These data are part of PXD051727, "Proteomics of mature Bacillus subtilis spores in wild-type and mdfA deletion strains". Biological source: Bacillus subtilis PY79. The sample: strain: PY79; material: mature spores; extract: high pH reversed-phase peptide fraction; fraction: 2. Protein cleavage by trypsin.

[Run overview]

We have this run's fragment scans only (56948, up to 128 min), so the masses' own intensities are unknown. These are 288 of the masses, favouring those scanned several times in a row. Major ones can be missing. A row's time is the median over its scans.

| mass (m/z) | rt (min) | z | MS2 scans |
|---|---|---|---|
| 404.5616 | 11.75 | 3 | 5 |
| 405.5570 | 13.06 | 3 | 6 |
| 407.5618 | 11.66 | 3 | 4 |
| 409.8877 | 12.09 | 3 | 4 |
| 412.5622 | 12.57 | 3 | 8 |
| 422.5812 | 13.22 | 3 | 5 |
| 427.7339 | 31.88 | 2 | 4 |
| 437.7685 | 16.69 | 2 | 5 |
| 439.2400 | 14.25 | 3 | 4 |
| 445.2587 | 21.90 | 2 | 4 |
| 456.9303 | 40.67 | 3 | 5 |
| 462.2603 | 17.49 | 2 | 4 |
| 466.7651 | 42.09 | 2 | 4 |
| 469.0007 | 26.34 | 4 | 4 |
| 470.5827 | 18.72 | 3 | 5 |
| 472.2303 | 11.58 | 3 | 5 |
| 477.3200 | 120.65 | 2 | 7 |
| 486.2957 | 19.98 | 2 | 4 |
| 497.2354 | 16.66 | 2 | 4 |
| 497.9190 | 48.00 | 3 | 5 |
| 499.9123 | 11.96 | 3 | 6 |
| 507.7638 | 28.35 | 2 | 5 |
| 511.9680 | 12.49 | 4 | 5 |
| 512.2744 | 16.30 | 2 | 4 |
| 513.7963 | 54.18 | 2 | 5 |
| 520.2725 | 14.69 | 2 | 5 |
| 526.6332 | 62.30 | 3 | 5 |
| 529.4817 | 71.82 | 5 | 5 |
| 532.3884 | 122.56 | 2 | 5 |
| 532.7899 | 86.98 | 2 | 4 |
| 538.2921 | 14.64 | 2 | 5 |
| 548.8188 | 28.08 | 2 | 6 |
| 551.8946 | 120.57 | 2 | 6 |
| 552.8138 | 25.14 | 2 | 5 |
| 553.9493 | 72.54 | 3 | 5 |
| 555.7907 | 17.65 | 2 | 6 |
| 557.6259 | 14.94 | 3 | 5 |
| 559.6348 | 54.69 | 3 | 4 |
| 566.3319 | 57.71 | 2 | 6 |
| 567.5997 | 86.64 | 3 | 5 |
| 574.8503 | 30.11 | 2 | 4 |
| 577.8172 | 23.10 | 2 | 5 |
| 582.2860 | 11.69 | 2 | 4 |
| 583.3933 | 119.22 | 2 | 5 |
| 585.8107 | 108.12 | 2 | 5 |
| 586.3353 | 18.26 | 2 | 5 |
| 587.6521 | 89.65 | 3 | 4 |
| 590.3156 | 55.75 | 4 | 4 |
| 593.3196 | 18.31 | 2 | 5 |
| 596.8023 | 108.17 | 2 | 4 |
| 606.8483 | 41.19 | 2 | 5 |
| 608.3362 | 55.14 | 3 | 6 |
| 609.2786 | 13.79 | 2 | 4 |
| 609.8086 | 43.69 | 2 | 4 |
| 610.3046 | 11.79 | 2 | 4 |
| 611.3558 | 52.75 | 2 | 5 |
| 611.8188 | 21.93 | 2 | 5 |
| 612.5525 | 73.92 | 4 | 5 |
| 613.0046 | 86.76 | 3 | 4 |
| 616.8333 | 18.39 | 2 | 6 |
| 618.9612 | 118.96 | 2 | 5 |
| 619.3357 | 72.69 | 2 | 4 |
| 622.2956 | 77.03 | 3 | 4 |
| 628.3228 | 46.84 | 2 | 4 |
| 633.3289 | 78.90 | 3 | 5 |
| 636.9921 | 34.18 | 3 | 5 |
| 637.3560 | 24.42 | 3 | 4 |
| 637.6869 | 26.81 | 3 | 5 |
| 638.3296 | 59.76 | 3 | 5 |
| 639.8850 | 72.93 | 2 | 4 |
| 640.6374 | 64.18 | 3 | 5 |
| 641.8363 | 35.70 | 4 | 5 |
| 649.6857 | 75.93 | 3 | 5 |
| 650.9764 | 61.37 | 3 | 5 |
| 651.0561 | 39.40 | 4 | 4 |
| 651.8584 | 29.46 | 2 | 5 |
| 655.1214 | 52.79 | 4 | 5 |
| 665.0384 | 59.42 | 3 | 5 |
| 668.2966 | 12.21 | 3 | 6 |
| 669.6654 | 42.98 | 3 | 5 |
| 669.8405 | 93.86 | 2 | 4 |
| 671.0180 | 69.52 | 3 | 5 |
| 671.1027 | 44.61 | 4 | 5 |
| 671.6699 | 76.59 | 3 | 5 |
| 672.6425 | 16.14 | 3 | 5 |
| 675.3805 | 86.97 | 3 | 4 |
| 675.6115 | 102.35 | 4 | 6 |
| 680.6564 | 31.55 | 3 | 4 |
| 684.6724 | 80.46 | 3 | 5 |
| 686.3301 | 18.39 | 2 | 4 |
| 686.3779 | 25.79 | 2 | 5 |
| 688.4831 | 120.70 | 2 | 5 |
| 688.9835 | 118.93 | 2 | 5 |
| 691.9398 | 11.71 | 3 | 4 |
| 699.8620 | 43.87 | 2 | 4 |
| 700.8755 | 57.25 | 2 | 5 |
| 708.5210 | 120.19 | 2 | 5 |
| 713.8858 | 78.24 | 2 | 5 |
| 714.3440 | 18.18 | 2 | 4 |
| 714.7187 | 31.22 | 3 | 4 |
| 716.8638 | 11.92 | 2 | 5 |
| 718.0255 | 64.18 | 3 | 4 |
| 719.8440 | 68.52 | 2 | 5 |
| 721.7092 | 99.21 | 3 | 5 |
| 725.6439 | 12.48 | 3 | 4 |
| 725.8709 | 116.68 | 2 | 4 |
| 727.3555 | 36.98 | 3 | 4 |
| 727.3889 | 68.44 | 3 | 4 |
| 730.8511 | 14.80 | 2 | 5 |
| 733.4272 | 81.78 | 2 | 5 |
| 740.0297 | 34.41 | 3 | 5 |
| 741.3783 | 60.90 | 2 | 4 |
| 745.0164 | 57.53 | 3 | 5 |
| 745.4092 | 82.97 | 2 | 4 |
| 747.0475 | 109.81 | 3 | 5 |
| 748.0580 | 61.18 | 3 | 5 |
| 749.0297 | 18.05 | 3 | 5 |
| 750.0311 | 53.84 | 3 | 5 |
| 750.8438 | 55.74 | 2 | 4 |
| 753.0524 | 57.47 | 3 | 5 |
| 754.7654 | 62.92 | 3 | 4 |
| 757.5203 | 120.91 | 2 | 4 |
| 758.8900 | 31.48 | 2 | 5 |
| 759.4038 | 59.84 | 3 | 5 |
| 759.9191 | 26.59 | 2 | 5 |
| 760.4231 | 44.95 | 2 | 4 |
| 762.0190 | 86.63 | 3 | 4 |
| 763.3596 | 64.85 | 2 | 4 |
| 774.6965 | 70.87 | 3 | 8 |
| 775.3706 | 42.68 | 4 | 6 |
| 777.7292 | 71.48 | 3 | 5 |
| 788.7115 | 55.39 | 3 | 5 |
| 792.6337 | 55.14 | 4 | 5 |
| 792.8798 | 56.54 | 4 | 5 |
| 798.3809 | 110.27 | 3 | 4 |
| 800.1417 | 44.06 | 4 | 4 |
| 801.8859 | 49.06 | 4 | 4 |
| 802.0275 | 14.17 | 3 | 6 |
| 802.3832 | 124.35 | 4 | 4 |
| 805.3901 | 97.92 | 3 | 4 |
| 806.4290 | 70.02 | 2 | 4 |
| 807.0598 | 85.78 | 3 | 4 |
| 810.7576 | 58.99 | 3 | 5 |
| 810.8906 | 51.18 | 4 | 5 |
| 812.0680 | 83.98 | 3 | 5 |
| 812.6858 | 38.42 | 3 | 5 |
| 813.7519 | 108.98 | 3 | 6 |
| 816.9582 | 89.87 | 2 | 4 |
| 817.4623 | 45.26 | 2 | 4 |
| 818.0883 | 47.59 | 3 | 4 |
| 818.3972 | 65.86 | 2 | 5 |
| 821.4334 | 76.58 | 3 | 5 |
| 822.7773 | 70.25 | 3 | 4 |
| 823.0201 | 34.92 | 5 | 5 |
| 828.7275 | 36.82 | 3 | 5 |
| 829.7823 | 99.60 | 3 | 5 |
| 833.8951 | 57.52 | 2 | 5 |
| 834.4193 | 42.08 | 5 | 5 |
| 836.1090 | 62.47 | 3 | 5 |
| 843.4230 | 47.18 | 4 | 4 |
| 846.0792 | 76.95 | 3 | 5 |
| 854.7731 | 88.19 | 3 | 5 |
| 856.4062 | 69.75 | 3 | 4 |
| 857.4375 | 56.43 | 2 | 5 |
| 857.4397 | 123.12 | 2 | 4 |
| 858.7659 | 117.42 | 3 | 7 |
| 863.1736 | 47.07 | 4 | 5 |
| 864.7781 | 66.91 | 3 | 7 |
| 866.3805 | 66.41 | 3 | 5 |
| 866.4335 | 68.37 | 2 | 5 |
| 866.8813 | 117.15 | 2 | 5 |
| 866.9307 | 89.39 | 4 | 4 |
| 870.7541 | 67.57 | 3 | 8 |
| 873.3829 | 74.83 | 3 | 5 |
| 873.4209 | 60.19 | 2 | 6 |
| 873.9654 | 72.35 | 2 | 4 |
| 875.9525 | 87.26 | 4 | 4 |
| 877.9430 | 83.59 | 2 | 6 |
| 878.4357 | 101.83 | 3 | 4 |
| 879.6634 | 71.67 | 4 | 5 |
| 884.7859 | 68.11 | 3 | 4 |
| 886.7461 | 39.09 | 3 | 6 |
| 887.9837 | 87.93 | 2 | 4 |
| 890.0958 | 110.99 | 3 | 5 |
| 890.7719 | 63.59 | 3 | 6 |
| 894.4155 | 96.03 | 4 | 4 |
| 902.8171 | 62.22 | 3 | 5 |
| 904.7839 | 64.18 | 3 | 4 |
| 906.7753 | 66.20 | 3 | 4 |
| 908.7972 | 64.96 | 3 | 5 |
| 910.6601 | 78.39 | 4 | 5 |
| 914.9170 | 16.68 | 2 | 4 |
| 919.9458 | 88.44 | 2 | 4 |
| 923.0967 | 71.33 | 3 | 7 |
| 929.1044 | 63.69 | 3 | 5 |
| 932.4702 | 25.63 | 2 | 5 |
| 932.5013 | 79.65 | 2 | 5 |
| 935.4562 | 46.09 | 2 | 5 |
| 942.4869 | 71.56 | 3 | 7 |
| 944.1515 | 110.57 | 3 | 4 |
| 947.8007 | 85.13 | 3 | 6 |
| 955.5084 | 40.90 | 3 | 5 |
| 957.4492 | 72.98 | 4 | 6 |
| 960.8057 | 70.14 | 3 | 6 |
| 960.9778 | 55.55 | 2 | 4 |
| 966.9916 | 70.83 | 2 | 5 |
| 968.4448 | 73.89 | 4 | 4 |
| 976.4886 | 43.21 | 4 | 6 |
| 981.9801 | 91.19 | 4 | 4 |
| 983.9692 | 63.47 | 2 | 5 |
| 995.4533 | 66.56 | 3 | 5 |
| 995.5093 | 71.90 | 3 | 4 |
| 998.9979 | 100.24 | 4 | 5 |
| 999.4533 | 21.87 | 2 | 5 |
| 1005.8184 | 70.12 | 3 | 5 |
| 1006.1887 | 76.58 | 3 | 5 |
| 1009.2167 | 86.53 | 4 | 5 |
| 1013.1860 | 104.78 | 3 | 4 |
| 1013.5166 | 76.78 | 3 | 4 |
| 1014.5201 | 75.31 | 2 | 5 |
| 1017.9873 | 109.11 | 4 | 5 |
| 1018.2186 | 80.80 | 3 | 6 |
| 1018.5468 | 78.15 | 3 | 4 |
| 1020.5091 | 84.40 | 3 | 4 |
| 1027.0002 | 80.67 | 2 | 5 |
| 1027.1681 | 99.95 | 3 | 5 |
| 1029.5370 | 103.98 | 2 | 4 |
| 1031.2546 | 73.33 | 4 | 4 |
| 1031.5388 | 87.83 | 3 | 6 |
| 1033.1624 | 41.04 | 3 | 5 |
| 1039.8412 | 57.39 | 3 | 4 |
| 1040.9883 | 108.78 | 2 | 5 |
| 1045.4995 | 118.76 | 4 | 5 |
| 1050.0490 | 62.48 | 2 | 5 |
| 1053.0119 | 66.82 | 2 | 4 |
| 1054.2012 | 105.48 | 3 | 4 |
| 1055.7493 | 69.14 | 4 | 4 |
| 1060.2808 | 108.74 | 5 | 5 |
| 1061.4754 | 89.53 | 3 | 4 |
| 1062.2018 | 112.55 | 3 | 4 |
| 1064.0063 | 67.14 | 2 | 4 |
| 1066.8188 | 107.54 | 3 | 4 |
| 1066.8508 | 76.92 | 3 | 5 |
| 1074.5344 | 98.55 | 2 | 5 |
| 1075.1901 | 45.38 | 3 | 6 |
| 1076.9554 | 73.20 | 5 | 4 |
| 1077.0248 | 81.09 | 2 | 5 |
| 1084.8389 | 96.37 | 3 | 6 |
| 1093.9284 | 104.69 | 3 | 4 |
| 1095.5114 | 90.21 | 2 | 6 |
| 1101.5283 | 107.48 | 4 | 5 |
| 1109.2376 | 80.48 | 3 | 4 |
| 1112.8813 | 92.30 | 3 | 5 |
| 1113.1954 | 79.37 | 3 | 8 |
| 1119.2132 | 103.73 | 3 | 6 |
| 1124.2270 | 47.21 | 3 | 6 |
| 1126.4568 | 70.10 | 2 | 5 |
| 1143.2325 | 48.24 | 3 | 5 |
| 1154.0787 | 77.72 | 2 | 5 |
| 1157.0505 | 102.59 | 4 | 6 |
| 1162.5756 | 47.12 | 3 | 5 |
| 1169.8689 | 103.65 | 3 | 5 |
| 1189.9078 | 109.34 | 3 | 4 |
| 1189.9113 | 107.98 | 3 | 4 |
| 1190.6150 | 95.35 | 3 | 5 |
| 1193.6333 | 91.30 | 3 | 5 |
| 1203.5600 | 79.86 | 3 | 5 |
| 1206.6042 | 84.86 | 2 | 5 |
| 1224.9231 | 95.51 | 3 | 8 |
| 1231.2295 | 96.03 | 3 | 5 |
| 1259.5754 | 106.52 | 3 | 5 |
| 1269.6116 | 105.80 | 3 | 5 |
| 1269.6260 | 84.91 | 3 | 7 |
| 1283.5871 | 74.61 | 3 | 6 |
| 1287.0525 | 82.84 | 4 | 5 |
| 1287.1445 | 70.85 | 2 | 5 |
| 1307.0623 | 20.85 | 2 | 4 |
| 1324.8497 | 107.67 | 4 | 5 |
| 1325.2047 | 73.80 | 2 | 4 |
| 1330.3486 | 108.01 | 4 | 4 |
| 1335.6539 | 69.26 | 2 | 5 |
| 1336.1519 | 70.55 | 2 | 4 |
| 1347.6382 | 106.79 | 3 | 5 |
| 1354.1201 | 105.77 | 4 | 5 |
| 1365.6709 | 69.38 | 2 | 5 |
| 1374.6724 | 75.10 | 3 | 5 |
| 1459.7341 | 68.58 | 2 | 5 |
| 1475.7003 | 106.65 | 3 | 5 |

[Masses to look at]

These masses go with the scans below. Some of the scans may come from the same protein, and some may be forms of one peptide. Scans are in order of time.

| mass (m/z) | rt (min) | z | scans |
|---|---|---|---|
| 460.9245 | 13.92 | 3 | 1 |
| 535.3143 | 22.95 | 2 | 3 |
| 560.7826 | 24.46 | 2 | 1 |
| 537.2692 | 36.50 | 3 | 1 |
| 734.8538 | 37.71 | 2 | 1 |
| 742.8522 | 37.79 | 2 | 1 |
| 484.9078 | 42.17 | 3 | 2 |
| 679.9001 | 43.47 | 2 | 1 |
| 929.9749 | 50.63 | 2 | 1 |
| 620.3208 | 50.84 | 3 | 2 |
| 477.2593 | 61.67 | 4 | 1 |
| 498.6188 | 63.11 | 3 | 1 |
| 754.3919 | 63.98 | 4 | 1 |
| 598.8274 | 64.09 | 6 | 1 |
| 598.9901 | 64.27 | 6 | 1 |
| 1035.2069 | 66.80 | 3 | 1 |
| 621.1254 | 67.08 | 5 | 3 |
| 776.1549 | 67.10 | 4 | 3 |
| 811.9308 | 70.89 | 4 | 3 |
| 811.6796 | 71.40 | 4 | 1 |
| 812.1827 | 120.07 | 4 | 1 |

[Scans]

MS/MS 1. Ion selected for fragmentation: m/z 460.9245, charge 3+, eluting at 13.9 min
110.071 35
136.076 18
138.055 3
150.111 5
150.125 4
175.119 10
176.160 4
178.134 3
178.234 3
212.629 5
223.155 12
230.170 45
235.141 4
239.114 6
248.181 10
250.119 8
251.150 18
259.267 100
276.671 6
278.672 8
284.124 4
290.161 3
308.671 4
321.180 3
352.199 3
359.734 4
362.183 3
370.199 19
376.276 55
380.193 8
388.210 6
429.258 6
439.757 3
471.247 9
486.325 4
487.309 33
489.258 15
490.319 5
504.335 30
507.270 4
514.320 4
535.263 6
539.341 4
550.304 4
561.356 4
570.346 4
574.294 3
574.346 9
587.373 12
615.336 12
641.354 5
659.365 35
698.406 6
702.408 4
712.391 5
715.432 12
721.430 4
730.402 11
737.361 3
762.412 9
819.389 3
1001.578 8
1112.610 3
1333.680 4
Ion assignments:
ion	m/z
H immonium	110.071
a2	223.155
whole tag	230.170
HT internal	239.114
b2	251.150
b6-H2O²⁺	321.180
LHT internal	352.199
b3-H2O	370.199
y1	376.276
b3	388.210
b4-H2O	471.247
y2-H2O	486.325
y2-NH3	487.309
b4	489.258
y2	504.335
y3-CH4SO	587.373
b6-H2O	641.354
b6	659.365
a7	702.408
b7-H2O	712.391
y5-CH4SO	715.432
b7	730.402
y8-H2O	1112.610
Proposed peptide: HLHTLGAM(ox)QK(tmt) - near certain, 99%
From: Spore coat protein SA (cotSA, P46915)

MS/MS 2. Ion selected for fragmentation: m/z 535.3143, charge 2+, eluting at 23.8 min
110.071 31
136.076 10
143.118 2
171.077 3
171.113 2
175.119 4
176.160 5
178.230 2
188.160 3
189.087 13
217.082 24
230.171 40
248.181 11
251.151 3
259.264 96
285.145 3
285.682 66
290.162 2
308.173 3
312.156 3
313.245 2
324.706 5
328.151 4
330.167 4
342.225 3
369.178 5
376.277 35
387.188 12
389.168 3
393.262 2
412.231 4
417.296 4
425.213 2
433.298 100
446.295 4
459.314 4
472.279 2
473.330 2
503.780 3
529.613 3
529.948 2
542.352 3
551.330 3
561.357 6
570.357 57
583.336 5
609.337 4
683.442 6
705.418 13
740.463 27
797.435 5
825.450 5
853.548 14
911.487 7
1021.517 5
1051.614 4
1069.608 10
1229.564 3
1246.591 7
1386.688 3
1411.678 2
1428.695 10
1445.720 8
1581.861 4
Ion assignments:
ion	m/z
H immonium	110.071
LG-CO internal	143.118
LG internal	171.113
a2	189.087
b2	217.082
whole tag	230.171
LH internal	251.151
GLH internal	308.173
b3-H2O	312.156
b3	330.167
y4²⁺	342.225
b4-H2O	369.178
y1	376.277
b4	387.188
y2	433.298
y3	570.357
y4	683.442
y5	740.463
y6	853.548
Proposed peptide: SELGLHGK(tmt) - near certain, 99%
From: Spore coat protein SA (cotSA, P46915)

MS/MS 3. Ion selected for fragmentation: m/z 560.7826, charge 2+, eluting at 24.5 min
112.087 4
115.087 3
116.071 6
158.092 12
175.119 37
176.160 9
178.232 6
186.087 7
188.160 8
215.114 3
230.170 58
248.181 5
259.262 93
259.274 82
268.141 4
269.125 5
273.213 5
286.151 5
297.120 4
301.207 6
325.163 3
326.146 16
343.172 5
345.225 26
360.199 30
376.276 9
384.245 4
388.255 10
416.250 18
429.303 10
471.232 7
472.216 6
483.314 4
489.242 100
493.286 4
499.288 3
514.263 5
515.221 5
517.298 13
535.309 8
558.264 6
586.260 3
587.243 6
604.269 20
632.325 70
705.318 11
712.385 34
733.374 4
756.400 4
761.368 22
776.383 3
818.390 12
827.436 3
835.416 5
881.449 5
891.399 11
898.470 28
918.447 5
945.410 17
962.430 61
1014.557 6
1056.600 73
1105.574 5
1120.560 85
Ion assignments:
ion	m/z
R-NH3 immonium	112.087
y1-NH3	158.092
y1	175.119
whole tag	230.170
y2-NH3	286.151
y3-NH3	343.172
y3	360.199
a1	388.255
b1	416.250
y4-H2O	471.232
y4-NH3	472.216
y4	489.242
b2-H2O	499.288
b2	517.298
y5-H2O	586.260
y5-NH3	587.243
y5	604.269
b3	632.325
y6	705.318
a4	733.374
b4	761.368
b5	818.390
prec	1120.560
Proposed peptide: (tmt)-WTN(deam)EGQR - near certain, 99%
From: Spore coat protein SA (cotSA, P46915)

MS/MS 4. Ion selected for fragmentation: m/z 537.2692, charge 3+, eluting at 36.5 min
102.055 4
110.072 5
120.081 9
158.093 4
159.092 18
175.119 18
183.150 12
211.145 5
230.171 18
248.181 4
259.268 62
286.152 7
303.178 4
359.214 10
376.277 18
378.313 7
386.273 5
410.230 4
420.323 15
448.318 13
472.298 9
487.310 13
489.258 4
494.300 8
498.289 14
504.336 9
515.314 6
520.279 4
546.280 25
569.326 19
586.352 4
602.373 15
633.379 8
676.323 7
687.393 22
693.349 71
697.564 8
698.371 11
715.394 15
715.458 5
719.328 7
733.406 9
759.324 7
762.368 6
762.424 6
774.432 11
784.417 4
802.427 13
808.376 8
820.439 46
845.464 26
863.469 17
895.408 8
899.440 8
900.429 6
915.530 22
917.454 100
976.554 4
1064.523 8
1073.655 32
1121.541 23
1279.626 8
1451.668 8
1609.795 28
Ion assignments:
ion	m/z
E immonium	102.055
F immonium	120.081
y1-NH3	158.093
W immonium	159.092
y1	175.119
whole tag	230.171
y2-NH3	286.152
y2	303.178
b1	386.273
y3	489.258
b2-NH3	498.289
b2	515.314
y4	546.280
b3-NH3	569.326
b3	586.352
y5-NH3	676.323
y5	693.349
b4-NH3	698.371
b4	715.394
a5	774.432
b5-H2O	784.417
b5	802.427
y6	808.376
y7	895.408
b6-H2O	899.440
b6-NH3	900.429
b6	917.454
b7	1064.523
b8	1121.541
prec	1609.795
Proposed peptide: (tmt)-REAESN(deam)FGWQR - near certain, 99%
From: Spore coat protein SA (cotSA, P46915)

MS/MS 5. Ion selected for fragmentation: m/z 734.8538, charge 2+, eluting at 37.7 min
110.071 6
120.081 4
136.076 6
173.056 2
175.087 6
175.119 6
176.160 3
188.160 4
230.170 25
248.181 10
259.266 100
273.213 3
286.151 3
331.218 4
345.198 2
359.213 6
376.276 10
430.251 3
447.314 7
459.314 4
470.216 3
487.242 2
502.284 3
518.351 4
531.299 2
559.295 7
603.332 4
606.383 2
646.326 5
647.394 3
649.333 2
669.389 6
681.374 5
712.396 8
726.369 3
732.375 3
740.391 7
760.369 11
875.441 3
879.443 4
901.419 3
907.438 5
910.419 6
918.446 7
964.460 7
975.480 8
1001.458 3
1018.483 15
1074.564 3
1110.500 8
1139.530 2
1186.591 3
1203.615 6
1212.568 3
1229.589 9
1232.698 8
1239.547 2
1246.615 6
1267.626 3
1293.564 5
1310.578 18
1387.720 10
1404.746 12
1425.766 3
Ion assignments:
ion	m/z
F immonium	120.081
y1	175.119
whole tag	230.170
y2-NH3	286.151
a1	331.218
b1	359.213
b2	430.251
y3-H2O	487.242
a3	531.299
b3	559.295
b4	646.326
a5	732.375
b5	760.369
a6	879.443
b6	907.438
y7	910.419
b7	964.460
y9	1110.500
Proposed peptide: (tmt)-EAESNFGW(ox)QR - likely, 75% / another sequence or form - long shot, 25%
From: Spore coat protein SA (cotSA, P46915), if the peptide is right

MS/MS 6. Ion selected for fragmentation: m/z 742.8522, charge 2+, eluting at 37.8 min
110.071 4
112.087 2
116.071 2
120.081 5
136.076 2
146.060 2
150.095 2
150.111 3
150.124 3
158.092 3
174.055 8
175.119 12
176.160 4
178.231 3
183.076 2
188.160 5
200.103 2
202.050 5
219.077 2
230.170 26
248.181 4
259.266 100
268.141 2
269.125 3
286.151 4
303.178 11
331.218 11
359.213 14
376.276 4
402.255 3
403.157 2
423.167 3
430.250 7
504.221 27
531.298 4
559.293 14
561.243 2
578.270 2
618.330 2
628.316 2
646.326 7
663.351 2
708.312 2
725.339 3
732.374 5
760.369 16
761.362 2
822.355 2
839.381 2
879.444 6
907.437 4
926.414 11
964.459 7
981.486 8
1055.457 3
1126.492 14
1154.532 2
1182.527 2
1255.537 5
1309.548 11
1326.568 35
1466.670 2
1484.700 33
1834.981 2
Ion assignments:
ion	m/z
R-NH3 immonium	112.087
F immonium	120.081
y1-NH3	158.092
y1	175.119
whole tag	230.170
y2-NH3	286.151
y2	303.178
a1	331.218
b1	359.213
a2	402.255
FGW(diox) internal	423.167
b2	430.250
y3-NH3	504.221
a3	531.298
b3	559.293
y4-NH3	561.243
y4	578.270
a4	618.330
b4-H2O	628.316
b4	646.326
y5-NH3	708.312
y5	725.339
a5	732.374
b5	760.369
y6-NH3	822.355
y6	839.381
a6	879.444
b6	907.437
y7	926.414
b7	964.459
y8	1055.457
y9	1126.492
a8	1154.532
b8	1182.527
prec	1484.700
Proposed peptide: (tmt)-EAESNFGW(diox)QR - very likely, 90%
From: Spore coat protein SA (cotSA, P46915)

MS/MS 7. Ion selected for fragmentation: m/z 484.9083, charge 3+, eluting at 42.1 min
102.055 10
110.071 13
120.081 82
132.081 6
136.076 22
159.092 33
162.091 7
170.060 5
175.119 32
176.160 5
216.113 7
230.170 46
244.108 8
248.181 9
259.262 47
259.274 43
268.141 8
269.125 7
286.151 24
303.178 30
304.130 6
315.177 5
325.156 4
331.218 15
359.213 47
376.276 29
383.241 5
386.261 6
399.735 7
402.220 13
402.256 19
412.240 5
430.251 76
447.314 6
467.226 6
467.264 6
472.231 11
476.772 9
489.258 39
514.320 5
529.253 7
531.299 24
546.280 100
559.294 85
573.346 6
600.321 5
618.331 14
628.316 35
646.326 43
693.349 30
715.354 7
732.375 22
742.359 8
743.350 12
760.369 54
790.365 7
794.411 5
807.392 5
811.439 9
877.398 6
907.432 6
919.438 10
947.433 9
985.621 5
Against scan 6, this peptide measures about 31.99 Da lighter. Shared peaks include that scan's b1, b2, b3, b4, b5, b6, y1 and y2. Moved by the same mass: that scan's y4 to 546.280, y5 to 693.349, y6 to 807.392.
Ion assignments:
ion	m/z
E immonium	102.055
F immonium	120.081
W immonium	159.092
y1	175.119
GW-CO internal	216.113
whole tag	230.170
GW internal	244.108
y2-NH3	286.151
y2	303.178
a1	331.218
b1	359.213
a2	402.256
b2-H2O	412.240
b2	430.251
y3-NH3	472.231
y3	489.258
y4-NH3	529.253
a3	531.299
y4	546.280
b3	559.294
a4	618.331
b4-H2O	628.316
b4	646.326
y5	693.349
a5	732.375
b5-H2O	742.359
b5	760.369
y6-NH3	790.365
y6	807.392
y7-NH3	877.398
b6	907.432
b7-NH3	947.433
Proposed peptide: (tmt)-EAESNFGWQR - near certain, 99%
From: Spore coat protein SA (cotSA, P46915)

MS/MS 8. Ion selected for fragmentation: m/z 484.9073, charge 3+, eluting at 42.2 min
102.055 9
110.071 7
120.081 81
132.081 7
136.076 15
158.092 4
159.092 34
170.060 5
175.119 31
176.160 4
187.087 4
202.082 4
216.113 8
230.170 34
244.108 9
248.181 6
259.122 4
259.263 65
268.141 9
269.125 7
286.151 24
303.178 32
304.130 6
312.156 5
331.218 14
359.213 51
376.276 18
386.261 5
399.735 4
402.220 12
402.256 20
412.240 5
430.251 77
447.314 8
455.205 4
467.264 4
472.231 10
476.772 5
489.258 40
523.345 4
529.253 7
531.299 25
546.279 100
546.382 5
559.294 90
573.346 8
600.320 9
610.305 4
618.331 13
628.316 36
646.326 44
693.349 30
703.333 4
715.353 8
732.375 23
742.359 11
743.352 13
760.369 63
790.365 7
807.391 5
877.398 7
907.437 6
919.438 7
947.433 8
The same precursor as scan 7 and at about the same time. Recurring here: that scan's b5, b6, y1, y2, y3, y4, y5 and y6.
Ion assignments:
ion	m/z
E immonium	102.055
F immonium	120.081
y1-NH3	158.092
W immonium	159.092
y1	175.119
SN internal	202.082
GW-CO internal	216.113
whole tag	230.170
GW internal	244.108
y2-NH3	286.151
y2	303.178
a1	331.218
b1	359.213
a2	402.256
b2-H2O	412.240
b2	430.251
y3-NH3	472.231
y3	489.258
y4-NH3	529.253
a3	531.299
y4	546.279
b3	559.294
a4	618.331
b4-H2O	628.316
b4	646.326
y5	693.349
a5	732.375
b5-H2O	742.359
b5	760.369
y6-NH3	790.365
y6	807.391
y7-NH3	877.398
b6	907.437
b7-NH3	947.433
Proposed peptide: (tmt)-EAESNFGWQR - near certain, 99%
From: Spore coat protein SA (cotSA, P46915)

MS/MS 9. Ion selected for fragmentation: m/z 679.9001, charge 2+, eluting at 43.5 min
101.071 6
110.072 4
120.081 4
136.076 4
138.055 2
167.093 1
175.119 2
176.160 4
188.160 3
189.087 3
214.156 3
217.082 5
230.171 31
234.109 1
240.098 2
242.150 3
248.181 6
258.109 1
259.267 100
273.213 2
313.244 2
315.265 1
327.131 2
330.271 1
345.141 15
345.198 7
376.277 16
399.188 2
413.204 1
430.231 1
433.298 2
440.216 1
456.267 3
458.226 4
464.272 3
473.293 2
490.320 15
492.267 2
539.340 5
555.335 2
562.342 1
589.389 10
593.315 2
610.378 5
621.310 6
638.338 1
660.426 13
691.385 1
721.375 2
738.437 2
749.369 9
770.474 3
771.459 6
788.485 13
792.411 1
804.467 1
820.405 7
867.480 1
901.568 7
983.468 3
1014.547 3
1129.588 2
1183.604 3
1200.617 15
Ion assignments:
ion	m/z
whole tag	230.171
y1	376.277
y2	433.298
b2	456.267
b3	555.335
y3	562.342
y4	691.385
y5	804.467
Proposed peptide: (tmt)-PEVIEEGK(tmt) - very likely, 85% / another sequence or form - long shot, 15%
From: Spore coat protein SA (cotSA, P46915)

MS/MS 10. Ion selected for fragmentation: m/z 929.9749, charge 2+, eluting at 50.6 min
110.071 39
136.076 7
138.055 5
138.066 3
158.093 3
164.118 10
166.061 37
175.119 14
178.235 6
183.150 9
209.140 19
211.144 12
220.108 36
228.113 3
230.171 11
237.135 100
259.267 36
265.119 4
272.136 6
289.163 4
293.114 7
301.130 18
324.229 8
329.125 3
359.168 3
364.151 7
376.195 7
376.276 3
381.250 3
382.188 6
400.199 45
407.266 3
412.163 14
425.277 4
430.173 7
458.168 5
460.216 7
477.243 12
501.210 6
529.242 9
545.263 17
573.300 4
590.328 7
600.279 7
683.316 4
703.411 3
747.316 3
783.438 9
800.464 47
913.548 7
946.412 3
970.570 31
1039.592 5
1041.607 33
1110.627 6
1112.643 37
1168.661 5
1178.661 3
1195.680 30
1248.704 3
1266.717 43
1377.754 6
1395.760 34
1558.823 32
Ion assignments:
ion	m/z
H immonium	110.071
Y immonium	136.076
y1-NH3	158.093
y1	175.119
LP-CO internal	183.150
a2	209.140
LP internal	211.144
b2	237.135
YE-CO internal	265.119
y2-NH3	272.136
y2	289.163
YE internal	293.114
HY internal	301.130
LPI internal	324.229
y3-NH3	359.168
YEA internal	364.151
y3	376.195
GLPI internal	381.250
b3-H2O	382.188
b3	400.199
HYE-H2O internal	412.163
PIIT internal	425.277
HYE internal	430.173
y4-NH3	460.216
y4	477.243
HYEA internal	501.210
b4	529.242
y5-NH3	573.300
y5	590.328
b5	600.279
b6-CH4SO	683.316
y6	703.411
b6	747.316
y7-NH3	783.438
y7	800.464
y8	913.548
b9	946.412
y9	970.570
y10	1041.607
y11	1112.643
y12-CH4SO	1195.680
y13-CH4SO	1266.717
y14-CH4SO	1395.760
y15-CH4SO	1558.823
Proposed peptide: VHYEAM(ox)AAGLPIITSNR - near certain, 99%
From: Spore coat protein SA (cotSA, P46915)

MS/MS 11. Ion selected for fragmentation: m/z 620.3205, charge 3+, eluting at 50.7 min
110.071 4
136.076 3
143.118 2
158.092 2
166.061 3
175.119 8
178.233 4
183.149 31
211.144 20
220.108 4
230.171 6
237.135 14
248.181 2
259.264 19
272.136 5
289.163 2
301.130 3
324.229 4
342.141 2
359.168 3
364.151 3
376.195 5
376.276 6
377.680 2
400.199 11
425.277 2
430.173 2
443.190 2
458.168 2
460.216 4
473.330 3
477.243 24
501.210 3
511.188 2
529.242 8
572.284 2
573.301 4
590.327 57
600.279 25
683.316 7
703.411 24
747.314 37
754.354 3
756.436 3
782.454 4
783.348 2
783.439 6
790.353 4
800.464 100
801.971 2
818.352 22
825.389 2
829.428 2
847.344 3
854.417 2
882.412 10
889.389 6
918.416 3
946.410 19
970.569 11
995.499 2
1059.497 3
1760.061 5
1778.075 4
The same neutral mass as scan 10, in a different charge state and at about the same time. Recurring here: that scan's y1, y2, y3, y4, y5, y6, y7 and y9.
Ion assignments:
ion	m/z
H immonium	110.071
Y immonium	136.076
y1-NH3	158.092
y1	175.119
LP-CO internal	183.149
LP internal	211.144
b2	237.135
y2-NH3	272.136
y2	289.163
HY internal	301.130
LPI internal	324.229
y3-NH3	359.168
YEA internal	364.151
y3	376.195
b3	400.199
PIIT internal	425.277
HYE internal	430.173
y4-NH3	460.216
y4	477.243
HYEA internal	501.210
YEAM(ox) internal	511.188
b4	529.242
a5	572.284
y5-NH3	573.301
y5	590.327
b5	600.279
b6-CH4SO	683.316
y6	703.411
b6	747.314
b7-CH4SO	754.354
y7-H2O	782.454
y7-NH3	783.439
a7	790.353
y7	800.464
b7	818.352
b8-CH4SO	825.389
b9-CH4SO	882.412
b8	889.389
a9	918.416
b9	946.410
y9	970.569
b10-CH4SO	995.499
b10	1059.497
Proposed peptide: VHYEAM(ox)AAGLPIITSNR - near certain, 99%
From: Spore coat protein SA (cotSA, P46915)

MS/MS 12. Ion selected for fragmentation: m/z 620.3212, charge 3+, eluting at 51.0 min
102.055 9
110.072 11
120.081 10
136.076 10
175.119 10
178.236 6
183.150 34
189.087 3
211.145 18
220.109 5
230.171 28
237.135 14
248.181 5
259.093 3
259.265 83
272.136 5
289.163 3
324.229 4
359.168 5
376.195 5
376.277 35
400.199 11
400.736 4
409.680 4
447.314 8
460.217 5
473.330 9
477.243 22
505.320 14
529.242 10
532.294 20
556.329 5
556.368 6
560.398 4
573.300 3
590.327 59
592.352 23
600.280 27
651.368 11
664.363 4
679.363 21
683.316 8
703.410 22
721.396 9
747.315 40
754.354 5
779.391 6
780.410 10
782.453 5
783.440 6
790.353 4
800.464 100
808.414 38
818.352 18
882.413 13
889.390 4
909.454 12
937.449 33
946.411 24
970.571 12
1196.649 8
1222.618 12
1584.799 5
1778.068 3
Same precursor as scan 11 and at about the same time. The peaks in common include that scan's y1, y2, y3, y4, y5, y6, y7 and y9.
Ion assignments:
ion	m/z
E immonium	102.055
H immonium	110.072
Y immonium	136.076
y1	175.119
LP-CO internal	183.150
TS internal	189.087
LP internal	211.145
b2	237.135
y2-NH3	272.136
y2	289.163
LPI internal	324.229
y3-NH3	359.168
y3	376.195
b3	400.199
y7²⁺	400.736
b7²⁺	409.680
y4-NH3	460.217
y4	477.243
b4	529.242
y5-NH3	573.300
y5	590.327
b5	600.280
b6-CH4SO	683.316
y6	703.410
b6	747.315
b7-CH4SO	754.354
y7-H2O	782.453
y7-NH3	783.440
a7	790.353
y7	800.464
b7	818.352
b9-CH4SO	882.413
b8	889.390
b9	946.411
y9	970.571
Proposed peptide: VHYEAM(ox)AAGLPIITSNR - near certain, 99%
From: Spore coat protein SA (cotSA, P46915)

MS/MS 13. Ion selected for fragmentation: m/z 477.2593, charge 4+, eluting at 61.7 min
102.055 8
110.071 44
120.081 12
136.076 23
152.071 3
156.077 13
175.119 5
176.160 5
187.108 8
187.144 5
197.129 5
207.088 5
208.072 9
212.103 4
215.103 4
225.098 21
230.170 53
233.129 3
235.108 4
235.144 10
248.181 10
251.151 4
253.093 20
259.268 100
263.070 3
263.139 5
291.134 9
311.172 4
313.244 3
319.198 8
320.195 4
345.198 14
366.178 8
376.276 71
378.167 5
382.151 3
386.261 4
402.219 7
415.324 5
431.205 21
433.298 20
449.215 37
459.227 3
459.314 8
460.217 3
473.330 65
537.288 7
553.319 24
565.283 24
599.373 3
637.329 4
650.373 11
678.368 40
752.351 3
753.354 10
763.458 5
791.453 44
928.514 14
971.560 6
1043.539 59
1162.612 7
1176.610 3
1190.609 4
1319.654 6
Ion assignments:
ion	m/z
E immonium	102.055
H immonium	110.071
F immonium	120.081
Y immonium	136.076
NP internal	212.103
HD-CO internal	225.098
whole tag	230.170
IH internal	251.151
HD internal	253.093
b1	345.198
IHD internal	366.178
y1	376.276
b2	402.219
y2	473.330
a3	537.288
b3	565.283
a4	650.373
b4	678.368
a5	763.458
b5	791.453
b6	928.514
b7	1043.539
a8	1162.612
b8	1190.609
b9	1319.654
Proposed peptide: (tmt)-N(deam)GYIIHDFENPK(tmt) - near certain, 99%
From: Spore coat protein SA (cotSA, P46915)

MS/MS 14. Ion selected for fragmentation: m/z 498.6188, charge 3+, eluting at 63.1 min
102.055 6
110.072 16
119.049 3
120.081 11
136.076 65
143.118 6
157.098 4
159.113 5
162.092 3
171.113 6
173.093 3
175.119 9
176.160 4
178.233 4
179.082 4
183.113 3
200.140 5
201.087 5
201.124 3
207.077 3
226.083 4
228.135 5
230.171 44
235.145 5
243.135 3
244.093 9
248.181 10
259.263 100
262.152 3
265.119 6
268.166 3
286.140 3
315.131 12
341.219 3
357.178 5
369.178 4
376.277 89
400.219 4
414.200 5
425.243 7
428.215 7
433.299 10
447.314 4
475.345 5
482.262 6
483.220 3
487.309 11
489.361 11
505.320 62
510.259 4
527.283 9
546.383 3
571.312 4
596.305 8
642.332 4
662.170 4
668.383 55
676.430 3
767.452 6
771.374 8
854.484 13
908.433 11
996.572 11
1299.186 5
Ion assignments:
ion	m/z
E immonium	102.055
Y immonium	136.076
a2	143.118
b2	171.113
AE-CO internal	173.093
LS-H2O internal	183.113
NL-CO internal	200.140
AE internal	201.087
LS internal	201.124
EN-H2O internal	226.083
NL internal	228.135
whole tag	230.171
EN internal	244.093
AEN internal	315.131
NLL internal	341.219
ENL internal	357.178
y1	376.277
b4	414.200
AENL internal	428.215
y2-H2O	487.309
y2	505.320
b5-NH3	510.259
b5	527.283
y3	668.383
y4	767.452
y5	854.484
Proposed peptide: VAENLLSVYEK(tmt) - near certain, 99%
From: Spore coat protein SA (cotSA, P46915)

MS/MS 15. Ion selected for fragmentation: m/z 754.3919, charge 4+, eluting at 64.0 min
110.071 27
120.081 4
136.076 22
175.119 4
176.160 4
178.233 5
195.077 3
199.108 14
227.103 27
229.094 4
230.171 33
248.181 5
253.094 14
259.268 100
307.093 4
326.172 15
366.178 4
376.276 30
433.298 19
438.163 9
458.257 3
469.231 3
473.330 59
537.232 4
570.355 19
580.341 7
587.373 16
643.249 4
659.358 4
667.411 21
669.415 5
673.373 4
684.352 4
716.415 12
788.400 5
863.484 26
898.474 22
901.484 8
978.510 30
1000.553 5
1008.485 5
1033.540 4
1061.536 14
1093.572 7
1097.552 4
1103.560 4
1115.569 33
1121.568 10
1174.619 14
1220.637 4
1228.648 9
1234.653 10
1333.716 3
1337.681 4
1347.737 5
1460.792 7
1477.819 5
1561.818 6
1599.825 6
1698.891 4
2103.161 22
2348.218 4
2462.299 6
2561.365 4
Ion assignments:
ion	m/z
H immonium	110.071
F immonium	120.081
Y immonium	136.076
PE-CO internal	199.108
PE internal	227.103
b3	229.094
whole tag	230.171
HD internal	253.094
PEV internal	326.172
IHD internal	366.178
y1	376.276
b5-NH3	438.163
y2	473.330
b6-NH3	537.232
y3	587.373
EEGK(tmt) internal	673.373
y4	716.415
y5	863.484
y6	978.510
y7-H2O	1097.552
y7	1115.569
y16²⁺	1174.619
y8	1228.648
y11	1561.818
y16	2348.218
Proposed peptide: GGNPEVIEEGK(tmt)NGYIIHDFENPK(tmt) - near certain, 99%
From: Spore coat protein SA (cotSA, P46915)

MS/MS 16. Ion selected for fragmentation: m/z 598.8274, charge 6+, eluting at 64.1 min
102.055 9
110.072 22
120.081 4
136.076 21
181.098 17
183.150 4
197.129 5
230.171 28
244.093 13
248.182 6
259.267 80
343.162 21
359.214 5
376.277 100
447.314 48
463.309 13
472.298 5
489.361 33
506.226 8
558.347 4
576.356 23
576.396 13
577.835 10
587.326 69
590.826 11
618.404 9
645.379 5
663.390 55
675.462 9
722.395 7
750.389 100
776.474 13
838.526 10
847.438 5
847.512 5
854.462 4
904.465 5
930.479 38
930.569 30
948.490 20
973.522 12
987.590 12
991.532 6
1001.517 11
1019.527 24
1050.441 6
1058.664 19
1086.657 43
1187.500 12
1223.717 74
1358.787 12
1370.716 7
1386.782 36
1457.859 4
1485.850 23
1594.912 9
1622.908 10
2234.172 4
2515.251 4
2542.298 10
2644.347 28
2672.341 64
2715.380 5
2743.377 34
Ion assignments:
ion	m/z
E immonium	102.055
H immonium	110.072
Y immonium	136.076
whole tag	230.171
b1	359.214
y1	376.277
y2	489.361
y3	618.404
b4	930.569
b5	987.590
a6	1058.664
b6	1086.657
b7	1223.717
a8	1358.787
b8	1386.782
a9	1457.859
b9	1485.850
a10	1594.912
b10	1622.908
b15-NH3	2234.172
a18	2644.347
b18	2672.341
a19	2715.380
b19	2743.377
Proposed peptide: (tmt)-EK(tmt)VDGVHYVHLDEDRYEEAVGAELK(tmt) - very likely, 90%
From: Spore coat protein SA (cotSA, P46915)

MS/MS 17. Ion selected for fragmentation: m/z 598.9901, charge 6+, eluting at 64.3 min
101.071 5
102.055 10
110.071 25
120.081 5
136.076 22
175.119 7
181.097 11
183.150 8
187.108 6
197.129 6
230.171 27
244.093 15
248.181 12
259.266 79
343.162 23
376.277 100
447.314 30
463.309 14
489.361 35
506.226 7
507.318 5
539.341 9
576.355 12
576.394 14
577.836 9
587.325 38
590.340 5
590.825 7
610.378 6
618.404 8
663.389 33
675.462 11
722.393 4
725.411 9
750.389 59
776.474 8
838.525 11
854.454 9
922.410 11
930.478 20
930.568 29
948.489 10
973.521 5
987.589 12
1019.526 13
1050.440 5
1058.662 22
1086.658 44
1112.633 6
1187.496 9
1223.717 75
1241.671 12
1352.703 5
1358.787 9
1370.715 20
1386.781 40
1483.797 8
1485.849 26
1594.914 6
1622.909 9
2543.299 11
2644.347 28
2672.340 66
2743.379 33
Ion assignments:
ion	m/z
E immonium	102.055
H immonium	110.071
Y immonium	136.076
whole tag	230.171
y1	376.277
y2	489.361
y3	618.404
b4	930.568
b5	987.589
a6	1058.662
b6	1086.658
b7	1223.717
a8	1358.787
b8	1386.781
b9	1485.849
a10	1594.914
b10	1622.909
b17	2543.299
a18	2644.347
b18	2672.340
b19	2743.379
Proposed peptide: (tmt)-EK(tmt)VDGVHYVHLDEDRYEEAVGAELK(tmt) with an M+1 precursor - near certain, 99%
From: Spore coat protein SA (cotSA, P46915)

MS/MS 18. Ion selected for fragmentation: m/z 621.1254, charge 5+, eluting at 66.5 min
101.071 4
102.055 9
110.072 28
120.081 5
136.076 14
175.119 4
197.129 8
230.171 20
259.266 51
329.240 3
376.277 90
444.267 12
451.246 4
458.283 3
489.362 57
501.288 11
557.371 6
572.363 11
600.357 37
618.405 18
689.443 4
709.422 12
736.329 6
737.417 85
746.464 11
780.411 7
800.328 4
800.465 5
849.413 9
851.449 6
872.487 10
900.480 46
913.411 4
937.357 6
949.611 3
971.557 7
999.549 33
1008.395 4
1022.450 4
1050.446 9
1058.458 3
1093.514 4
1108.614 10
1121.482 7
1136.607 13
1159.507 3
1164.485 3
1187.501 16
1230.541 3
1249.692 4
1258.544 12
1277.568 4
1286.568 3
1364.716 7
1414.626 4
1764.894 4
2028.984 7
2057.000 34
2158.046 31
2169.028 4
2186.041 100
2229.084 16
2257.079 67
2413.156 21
Relative to scan 16, the neutral mass is about 486.33 Da lighter. The peaks in common include scan 16's y1, y2 and y3. Moved by the same mass: scan 16's b18 to 2186.041 (b16 here), b19 to 2257.079 (b17 here).
Ion assignments:
ion	m/z
E immonium	102.055
H immonium	110.072
Y immonium	136.076
whole tag	230.171
b1	329.240
y1	376.277
b2	444.267
y2	489.362
b3	501.288
a4	572.363
b4	600.357
y3	618.405
y4	689.443
a5	709.422
b5	737.417
y5	746.464
a6	872.487
b6	900.480
a7	971.557
b7	999.549
b16²⁺	1093.514
a8	1108.614
b8	1136.607
b9	1249.692
b10	1364.716
b13	1764.894
b15	2057.000
a16	2158.046
b16-NH3	2169.028
b16	2186.041
a17	2229.084
b17	2257.079
b19	2413.156
Proposed peptide: (tmt)-VDGVHYVHLDEDRYEEAVGAELK(tmt) - near certain, 99%
From: Spore coat protein SA (cotSA, P46915)

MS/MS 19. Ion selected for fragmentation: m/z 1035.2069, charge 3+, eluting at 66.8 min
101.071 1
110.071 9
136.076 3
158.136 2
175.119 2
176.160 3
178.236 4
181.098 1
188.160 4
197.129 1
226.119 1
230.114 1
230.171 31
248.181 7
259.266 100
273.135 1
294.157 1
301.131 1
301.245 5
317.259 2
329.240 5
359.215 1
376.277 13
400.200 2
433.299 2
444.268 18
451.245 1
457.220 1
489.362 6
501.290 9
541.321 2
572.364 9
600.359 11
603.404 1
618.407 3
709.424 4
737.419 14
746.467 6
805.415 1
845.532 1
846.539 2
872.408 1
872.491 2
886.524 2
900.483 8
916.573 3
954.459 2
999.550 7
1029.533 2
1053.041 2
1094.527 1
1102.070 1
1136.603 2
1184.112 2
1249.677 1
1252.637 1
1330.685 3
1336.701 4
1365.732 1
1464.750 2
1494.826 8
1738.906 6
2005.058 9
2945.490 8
Ion assignments:
ion	m/z
H immonium	110.071
Y immonium	136.076
whole tag	230.171
GVH internal	294.157
a1	301.245
b1	329.240
y1	376.277
VHY internal	400.200
b2	444.268
GVHY internal	457.220
y2	489.362
b3	501.290
a4	572.364
b4	600.359
y3	618.407
a5	709.424
b5	737.419
y5	746.467
y6	845.532
y6 M+1	846.539
a6	872.491
b6	900.483
y7	916.573
b7	999.550
b8	1136.603
Proposed peptide: (tmt)-VDGVHYVHLDEDRYEEAVGAELK(tmt) with an M+2 precursor - near certain, 99%
From: Spore coat protein SA (cotSA, P46915)

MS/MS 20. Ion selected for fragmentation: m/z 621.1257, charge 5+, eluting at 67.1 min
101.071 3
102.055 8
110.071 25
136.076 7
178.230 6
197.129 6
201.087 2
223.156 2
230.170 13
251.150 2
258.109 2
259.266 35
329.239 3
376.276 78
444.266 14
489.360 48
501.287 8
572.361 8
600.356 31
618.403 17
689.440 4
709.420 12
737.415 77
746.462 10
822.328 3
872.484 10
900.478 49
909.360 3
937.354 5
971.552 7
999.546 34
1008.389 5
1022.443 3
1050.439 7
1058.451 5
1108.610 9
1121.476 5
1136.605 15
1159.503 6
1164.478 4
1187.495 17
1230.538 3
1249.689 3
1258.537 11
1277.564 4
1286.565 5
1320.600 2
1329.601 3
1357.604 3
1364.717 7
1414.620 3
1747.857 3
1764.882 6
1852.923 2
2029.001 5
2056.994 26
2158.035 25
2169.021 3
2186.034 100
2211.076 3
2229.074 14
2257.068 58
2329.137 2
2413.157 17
Same precursor as scan 18. The peaks in common include scan 18's b16, b17, b19, y1, y2, y3, y4 and y5.
Ion assignments:
ion	m/z
E immonium	102.055
H immonium	110.071
Y immonium	136.076
EA internal	201.087
HL-CO internal	223.156
whole tag	230.170
HL internal	251.150
GAE internal	258.109
b1	329.239
y1	376.276
b2	444.266
y2	489.360
b3	501.287
a4	572.361
b4	600.356
y3	618.403
y4	689.440
a5	709.420
b5	737.415
y5	746.462
a6	872.484
b6	900.478
a7	971.552
b7	999.546
a8	1108.610
b8	1136.605
b9	1249.689
b10	1364.717
b13-NH3	1747.857
b13	1764.882
y14	1852.923
a15	2029.001
b15	2056.994
a16	2158.035
b16-NH3	2169.021
b16	2186.034
a17	2229.074
b17	2257.068
b19	2413.157
Proposed peptide: (tmt)-VDGVHYVHLDEDRYEEAVGAELK(tmt) - near certain, 99%
From: Spore coat protein SA (cotSA, P46915)

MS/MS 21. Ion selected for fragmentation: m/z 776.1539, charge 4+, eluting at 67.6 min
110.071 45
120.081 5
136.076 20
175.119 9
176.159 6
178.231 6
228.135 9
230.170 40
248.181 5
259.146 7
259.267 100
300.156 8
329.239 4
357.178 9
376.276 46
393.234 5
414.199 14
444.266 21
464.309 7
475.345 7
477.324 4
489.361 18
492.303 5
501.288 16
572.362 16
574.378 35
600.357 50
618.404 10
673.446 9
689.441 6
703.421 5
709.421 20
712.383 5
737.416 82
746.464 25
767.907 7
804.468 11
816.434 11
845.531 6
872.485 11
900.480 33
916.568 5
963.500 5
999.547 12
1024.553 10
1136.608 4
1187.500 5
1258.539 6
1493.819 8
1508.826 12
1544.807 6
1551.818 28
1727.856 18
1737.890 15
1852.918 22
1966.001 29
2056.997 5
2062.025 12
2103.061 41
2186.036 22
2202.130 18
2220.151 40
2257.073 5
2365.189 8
Same neutral mass as scan 18, in a different charge state. Recurring here: scan 18's b15, b16, b17, y1, y2, y3, y4 and y5.
Ion assignments:
ion	m/z
H immonium	110.071
Y immonium	136.076
AVG internal	228.135
whole tag	230.170
EAV internal	300.156
b1	329.239
EAVG internal	357.178
y1	376.276
b2	444.266
y2	489.361
b3	501.288
a4	572.362
b4	600.357
y3	618.404
y4	689.441
a5	709.421
b5	737.416
y5	746.464
y6	845.531
a6	872.485
b6	900.480
y7	916.568
b7	999.547
b8	1136.608
y11	1493.819
y13	1737.890
y14	1852.918
y15	1966.001
b15	2056.997
y16	2103.061
b16	2186.036
y17	2202.130
b17	2257.073
y18	2365.189
Proposed peptide: (tmt)-VDGVHYVHLDEDRYEEAVGAELK(tmt) - near certain, 99%
From: Spore coat protein SA (cotSA, P46915)

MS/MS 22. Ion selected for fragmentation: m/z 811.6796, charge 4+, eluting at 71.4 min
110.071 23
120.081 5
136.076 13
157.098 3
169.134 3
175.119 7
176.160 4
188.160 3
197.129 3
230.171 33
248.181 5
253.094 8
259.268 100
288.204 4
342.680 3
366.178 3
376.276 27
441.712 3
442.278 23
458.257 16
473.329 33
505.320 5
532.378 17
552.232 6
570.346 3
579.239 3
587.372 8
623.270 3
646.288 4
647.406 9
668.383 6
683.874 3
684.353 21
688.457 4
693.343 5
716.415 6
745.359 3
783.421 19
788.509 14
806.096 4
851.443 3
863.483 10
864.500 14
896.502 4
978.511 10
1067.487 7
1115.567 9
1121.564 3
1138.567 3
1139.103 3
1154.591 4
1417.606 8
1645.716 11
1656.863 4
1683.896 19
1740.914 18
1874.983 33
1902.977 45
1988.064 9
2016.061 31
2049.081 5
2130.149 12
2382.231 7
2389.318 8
Against scan 15, the neutral mass is about 229.15 Da heavier. Shared peaks include that scan's y1, y2, y3, y4, y5, y6 and y7.
Ion assignments:
ion	m/z
H immonium	110.071
F immonium	120.081
Y immonium	136.076
whole tag	230.171
IHD internal	366.178
y1	376.276
b3	458.257
y2	473.329
y3-NH3	570.346
y3	587.372
b5	684.353
y4	716.415
b6	783.421
y5	863.483
b7	896.502
y6	978.511
y7	1115.567
b9	1154.591
Proposed peptide: (tmt)-GGNPEVIEEGK(tmt)NGYIIHDFENPK(tmt) - very likely, 90%
From: Spore coat protein SA (cotSA, P46915)

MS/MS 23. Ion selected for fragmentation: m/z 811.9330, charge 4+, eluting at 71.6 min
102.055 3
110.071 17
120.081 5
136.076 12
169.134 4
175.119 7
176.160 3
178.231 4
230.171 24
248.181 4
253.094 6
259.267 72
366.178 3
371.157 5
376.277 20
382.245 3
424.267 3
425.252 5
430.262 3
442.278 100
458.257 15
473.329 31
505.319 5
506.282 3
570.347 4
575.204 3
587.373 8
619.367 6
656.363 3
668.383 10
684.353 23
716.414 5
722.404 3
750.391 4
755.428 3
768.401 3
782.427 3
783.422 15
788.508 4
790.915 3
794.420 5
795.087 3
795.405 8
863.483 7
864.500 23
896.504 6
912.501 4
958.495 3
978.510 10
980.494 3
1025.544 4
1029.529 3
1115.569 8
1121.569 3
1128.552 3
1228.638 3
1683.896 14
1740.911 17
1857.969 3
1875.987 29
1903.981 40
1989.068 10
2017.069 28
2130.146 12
Against scan 22, this peptide measures about 1.01 Da heavier. Recurring here: scan 22's b7, y1, y2, y3, y4, y5, y6 and y7.
Ion assignments:
ion	m/z
E immonium	102.055
H immonium	110.071
F immonium	120.081
Y immonium	136.076
whole tag	230.171
HD internal	253.094
IHD internal	366.178
y1	376.277
a3	430.262
b3	458.257
y2	473.329
y3-NH3	570.347
y3	587.373
b5	684.353
y4	716.414
a6	755.428
b6	783.422
y5	863.483
b7	896.504
y6	978.510
b8	1025.544
y7	1115.569
b12	1683.896
b13	1740.911
a14	1875.987
b14	1903.981
a15	1989.068
b15	2017.069
b16	2130.146
Proposed peptide: (tmt)-GGNPEVIEEGK(tmt)N(deam)GYIIHDFENPK(tmt) - very likely, 95%
From: Spore coat protein SA (cotSA, P46915)

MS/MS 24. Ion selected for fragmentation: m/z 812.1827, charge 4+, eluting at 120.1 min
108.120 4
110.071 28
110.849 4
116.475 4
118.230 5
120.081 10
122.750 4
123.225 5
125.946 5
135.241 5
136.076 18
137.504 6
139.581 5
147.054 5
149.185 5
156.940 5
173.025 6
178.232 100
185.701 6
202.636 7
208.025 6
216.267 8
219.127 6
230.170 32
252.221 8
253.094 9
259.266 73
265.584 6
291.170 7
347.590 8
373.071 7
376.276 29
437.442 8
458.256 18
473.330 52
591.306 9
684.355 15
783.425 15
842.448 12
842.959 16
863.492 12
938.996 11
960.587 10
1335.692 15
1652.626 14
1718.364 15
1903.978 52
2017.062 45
Ion assignments:
ion	m/z
H immonium	110.071
F immonium	120.081
Y immonium	136.076
whole tag	230.170
HD internal	253.094
y1	376.276
b3	458.256
y2	473.330
b5	684.355
b6	783.425
b12²⁺	842.448
y5	863.492
b14	1903.978
b15	2017.062
Proposed peptide: (tmt)-GGNPEVIEEGK(tmt)N(deam)GYIIHDFENPK(tmt) with an M+1 precursor - very likely, 85% / another sequence or form - long shot, 15%
From: Spore coat protein SA (cotSA, P46915)

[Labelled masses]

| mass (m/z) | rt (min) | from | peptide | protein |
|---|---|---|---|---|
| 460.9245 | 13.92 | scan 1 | HLHTLGAM(ox)QK(tmt) | cotSA |
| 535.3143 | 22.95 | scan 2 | SELGLHGK(tmt) | cotSA |
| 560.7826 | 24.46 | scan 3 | (tmt)-WTN(deam)EGQR | cotSA |
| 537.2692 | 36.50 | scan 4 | (tmt)-REAESN(deam)FGWQR | cotSA |
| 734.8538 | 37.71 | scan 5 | (tmt)-EAESNFGW(ox)QR (uncertain) | cotSA, if the peptide is right |
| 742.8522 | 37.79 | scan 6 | (tmt)-EAESNFGW(diox)QR | cotSA |
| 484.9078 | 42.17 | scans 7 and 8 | (tmt)-EAESNFGWQR | cotSA |
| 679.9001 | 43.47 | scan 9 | (tmt)-PEVIEEGK(tmt) | cotSA |
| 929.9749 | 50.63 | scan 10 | VHYEAM(ox)AAGLPIITSNR | cotSA |
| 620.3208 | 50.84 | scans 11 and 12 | VHYEAM(ox)AAGLPIITSNR | cotSA |
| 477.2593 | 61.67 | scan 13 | (tmt)-N(deam)GYIIHDFENPK(tmt) | cotSA |
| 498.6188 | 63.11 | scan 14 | VAENLLSVYEK(tmt) | cotSA |
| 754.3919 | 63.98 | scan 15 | GGNPEVIEEGK(tmt)NGYIIHDFENPK(tmt) | cotSA |
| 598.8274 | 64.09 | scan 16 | (tmt)-EK(tmt)VDGVHYVHLDEDRYEEAVGAELK(tmt) | cotSA |
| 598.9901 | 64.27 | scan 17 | (tmt)-EK(tmt)VDGVHYVHLDEDRYEEAVGAELK(tmt) with an M+1 precursor | cotSA |
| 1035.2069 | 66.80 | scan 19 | (tmt)-VDGVHYVHLDEDRYEEAVGAELK(tmt) with an M+2 precursor | cotSA |
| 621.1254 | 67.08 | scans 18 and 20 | (tmt)-VDGVHYVHLDEDRYEEAVGAELK(tmt) | cotSA |
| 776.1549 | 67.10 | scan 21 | (tmt)-VDGVHYVHLDEDRYEEAVGAELK(tmt) | cotSA |
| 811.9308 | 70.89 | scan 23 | (tmt)-GGNPEVIEEGK(tmt)N(deam)GYIIHDFENPK(tmt) | cotSA |
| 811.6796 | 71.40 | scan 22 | (tmt)-GGNPEVIEEGK(tmt)NGYIIHDFENPK(tmt) | cotSA |
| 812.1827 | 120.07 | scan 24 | (tmt)-GGNPEVIEEGK(tmt)N(deam)GYIIHDFENPK(tmt) with an M+1 precursor | cotSA |

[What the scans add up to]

- Scans 1, 2, 3, 4, 6, 7, 8, 9, 10, 11, 12, 13, 14, 15, 16, 17, 18, 19, 20, 21, 22, 23 and 24: 12 peptides of Spore coat protein SA (cotSA, P46915). These scans cover residues 52-76, 171-177, 184-191, 244-253, 290-329 and 354-375 of its 377 residues. Scan 5 may belong here too.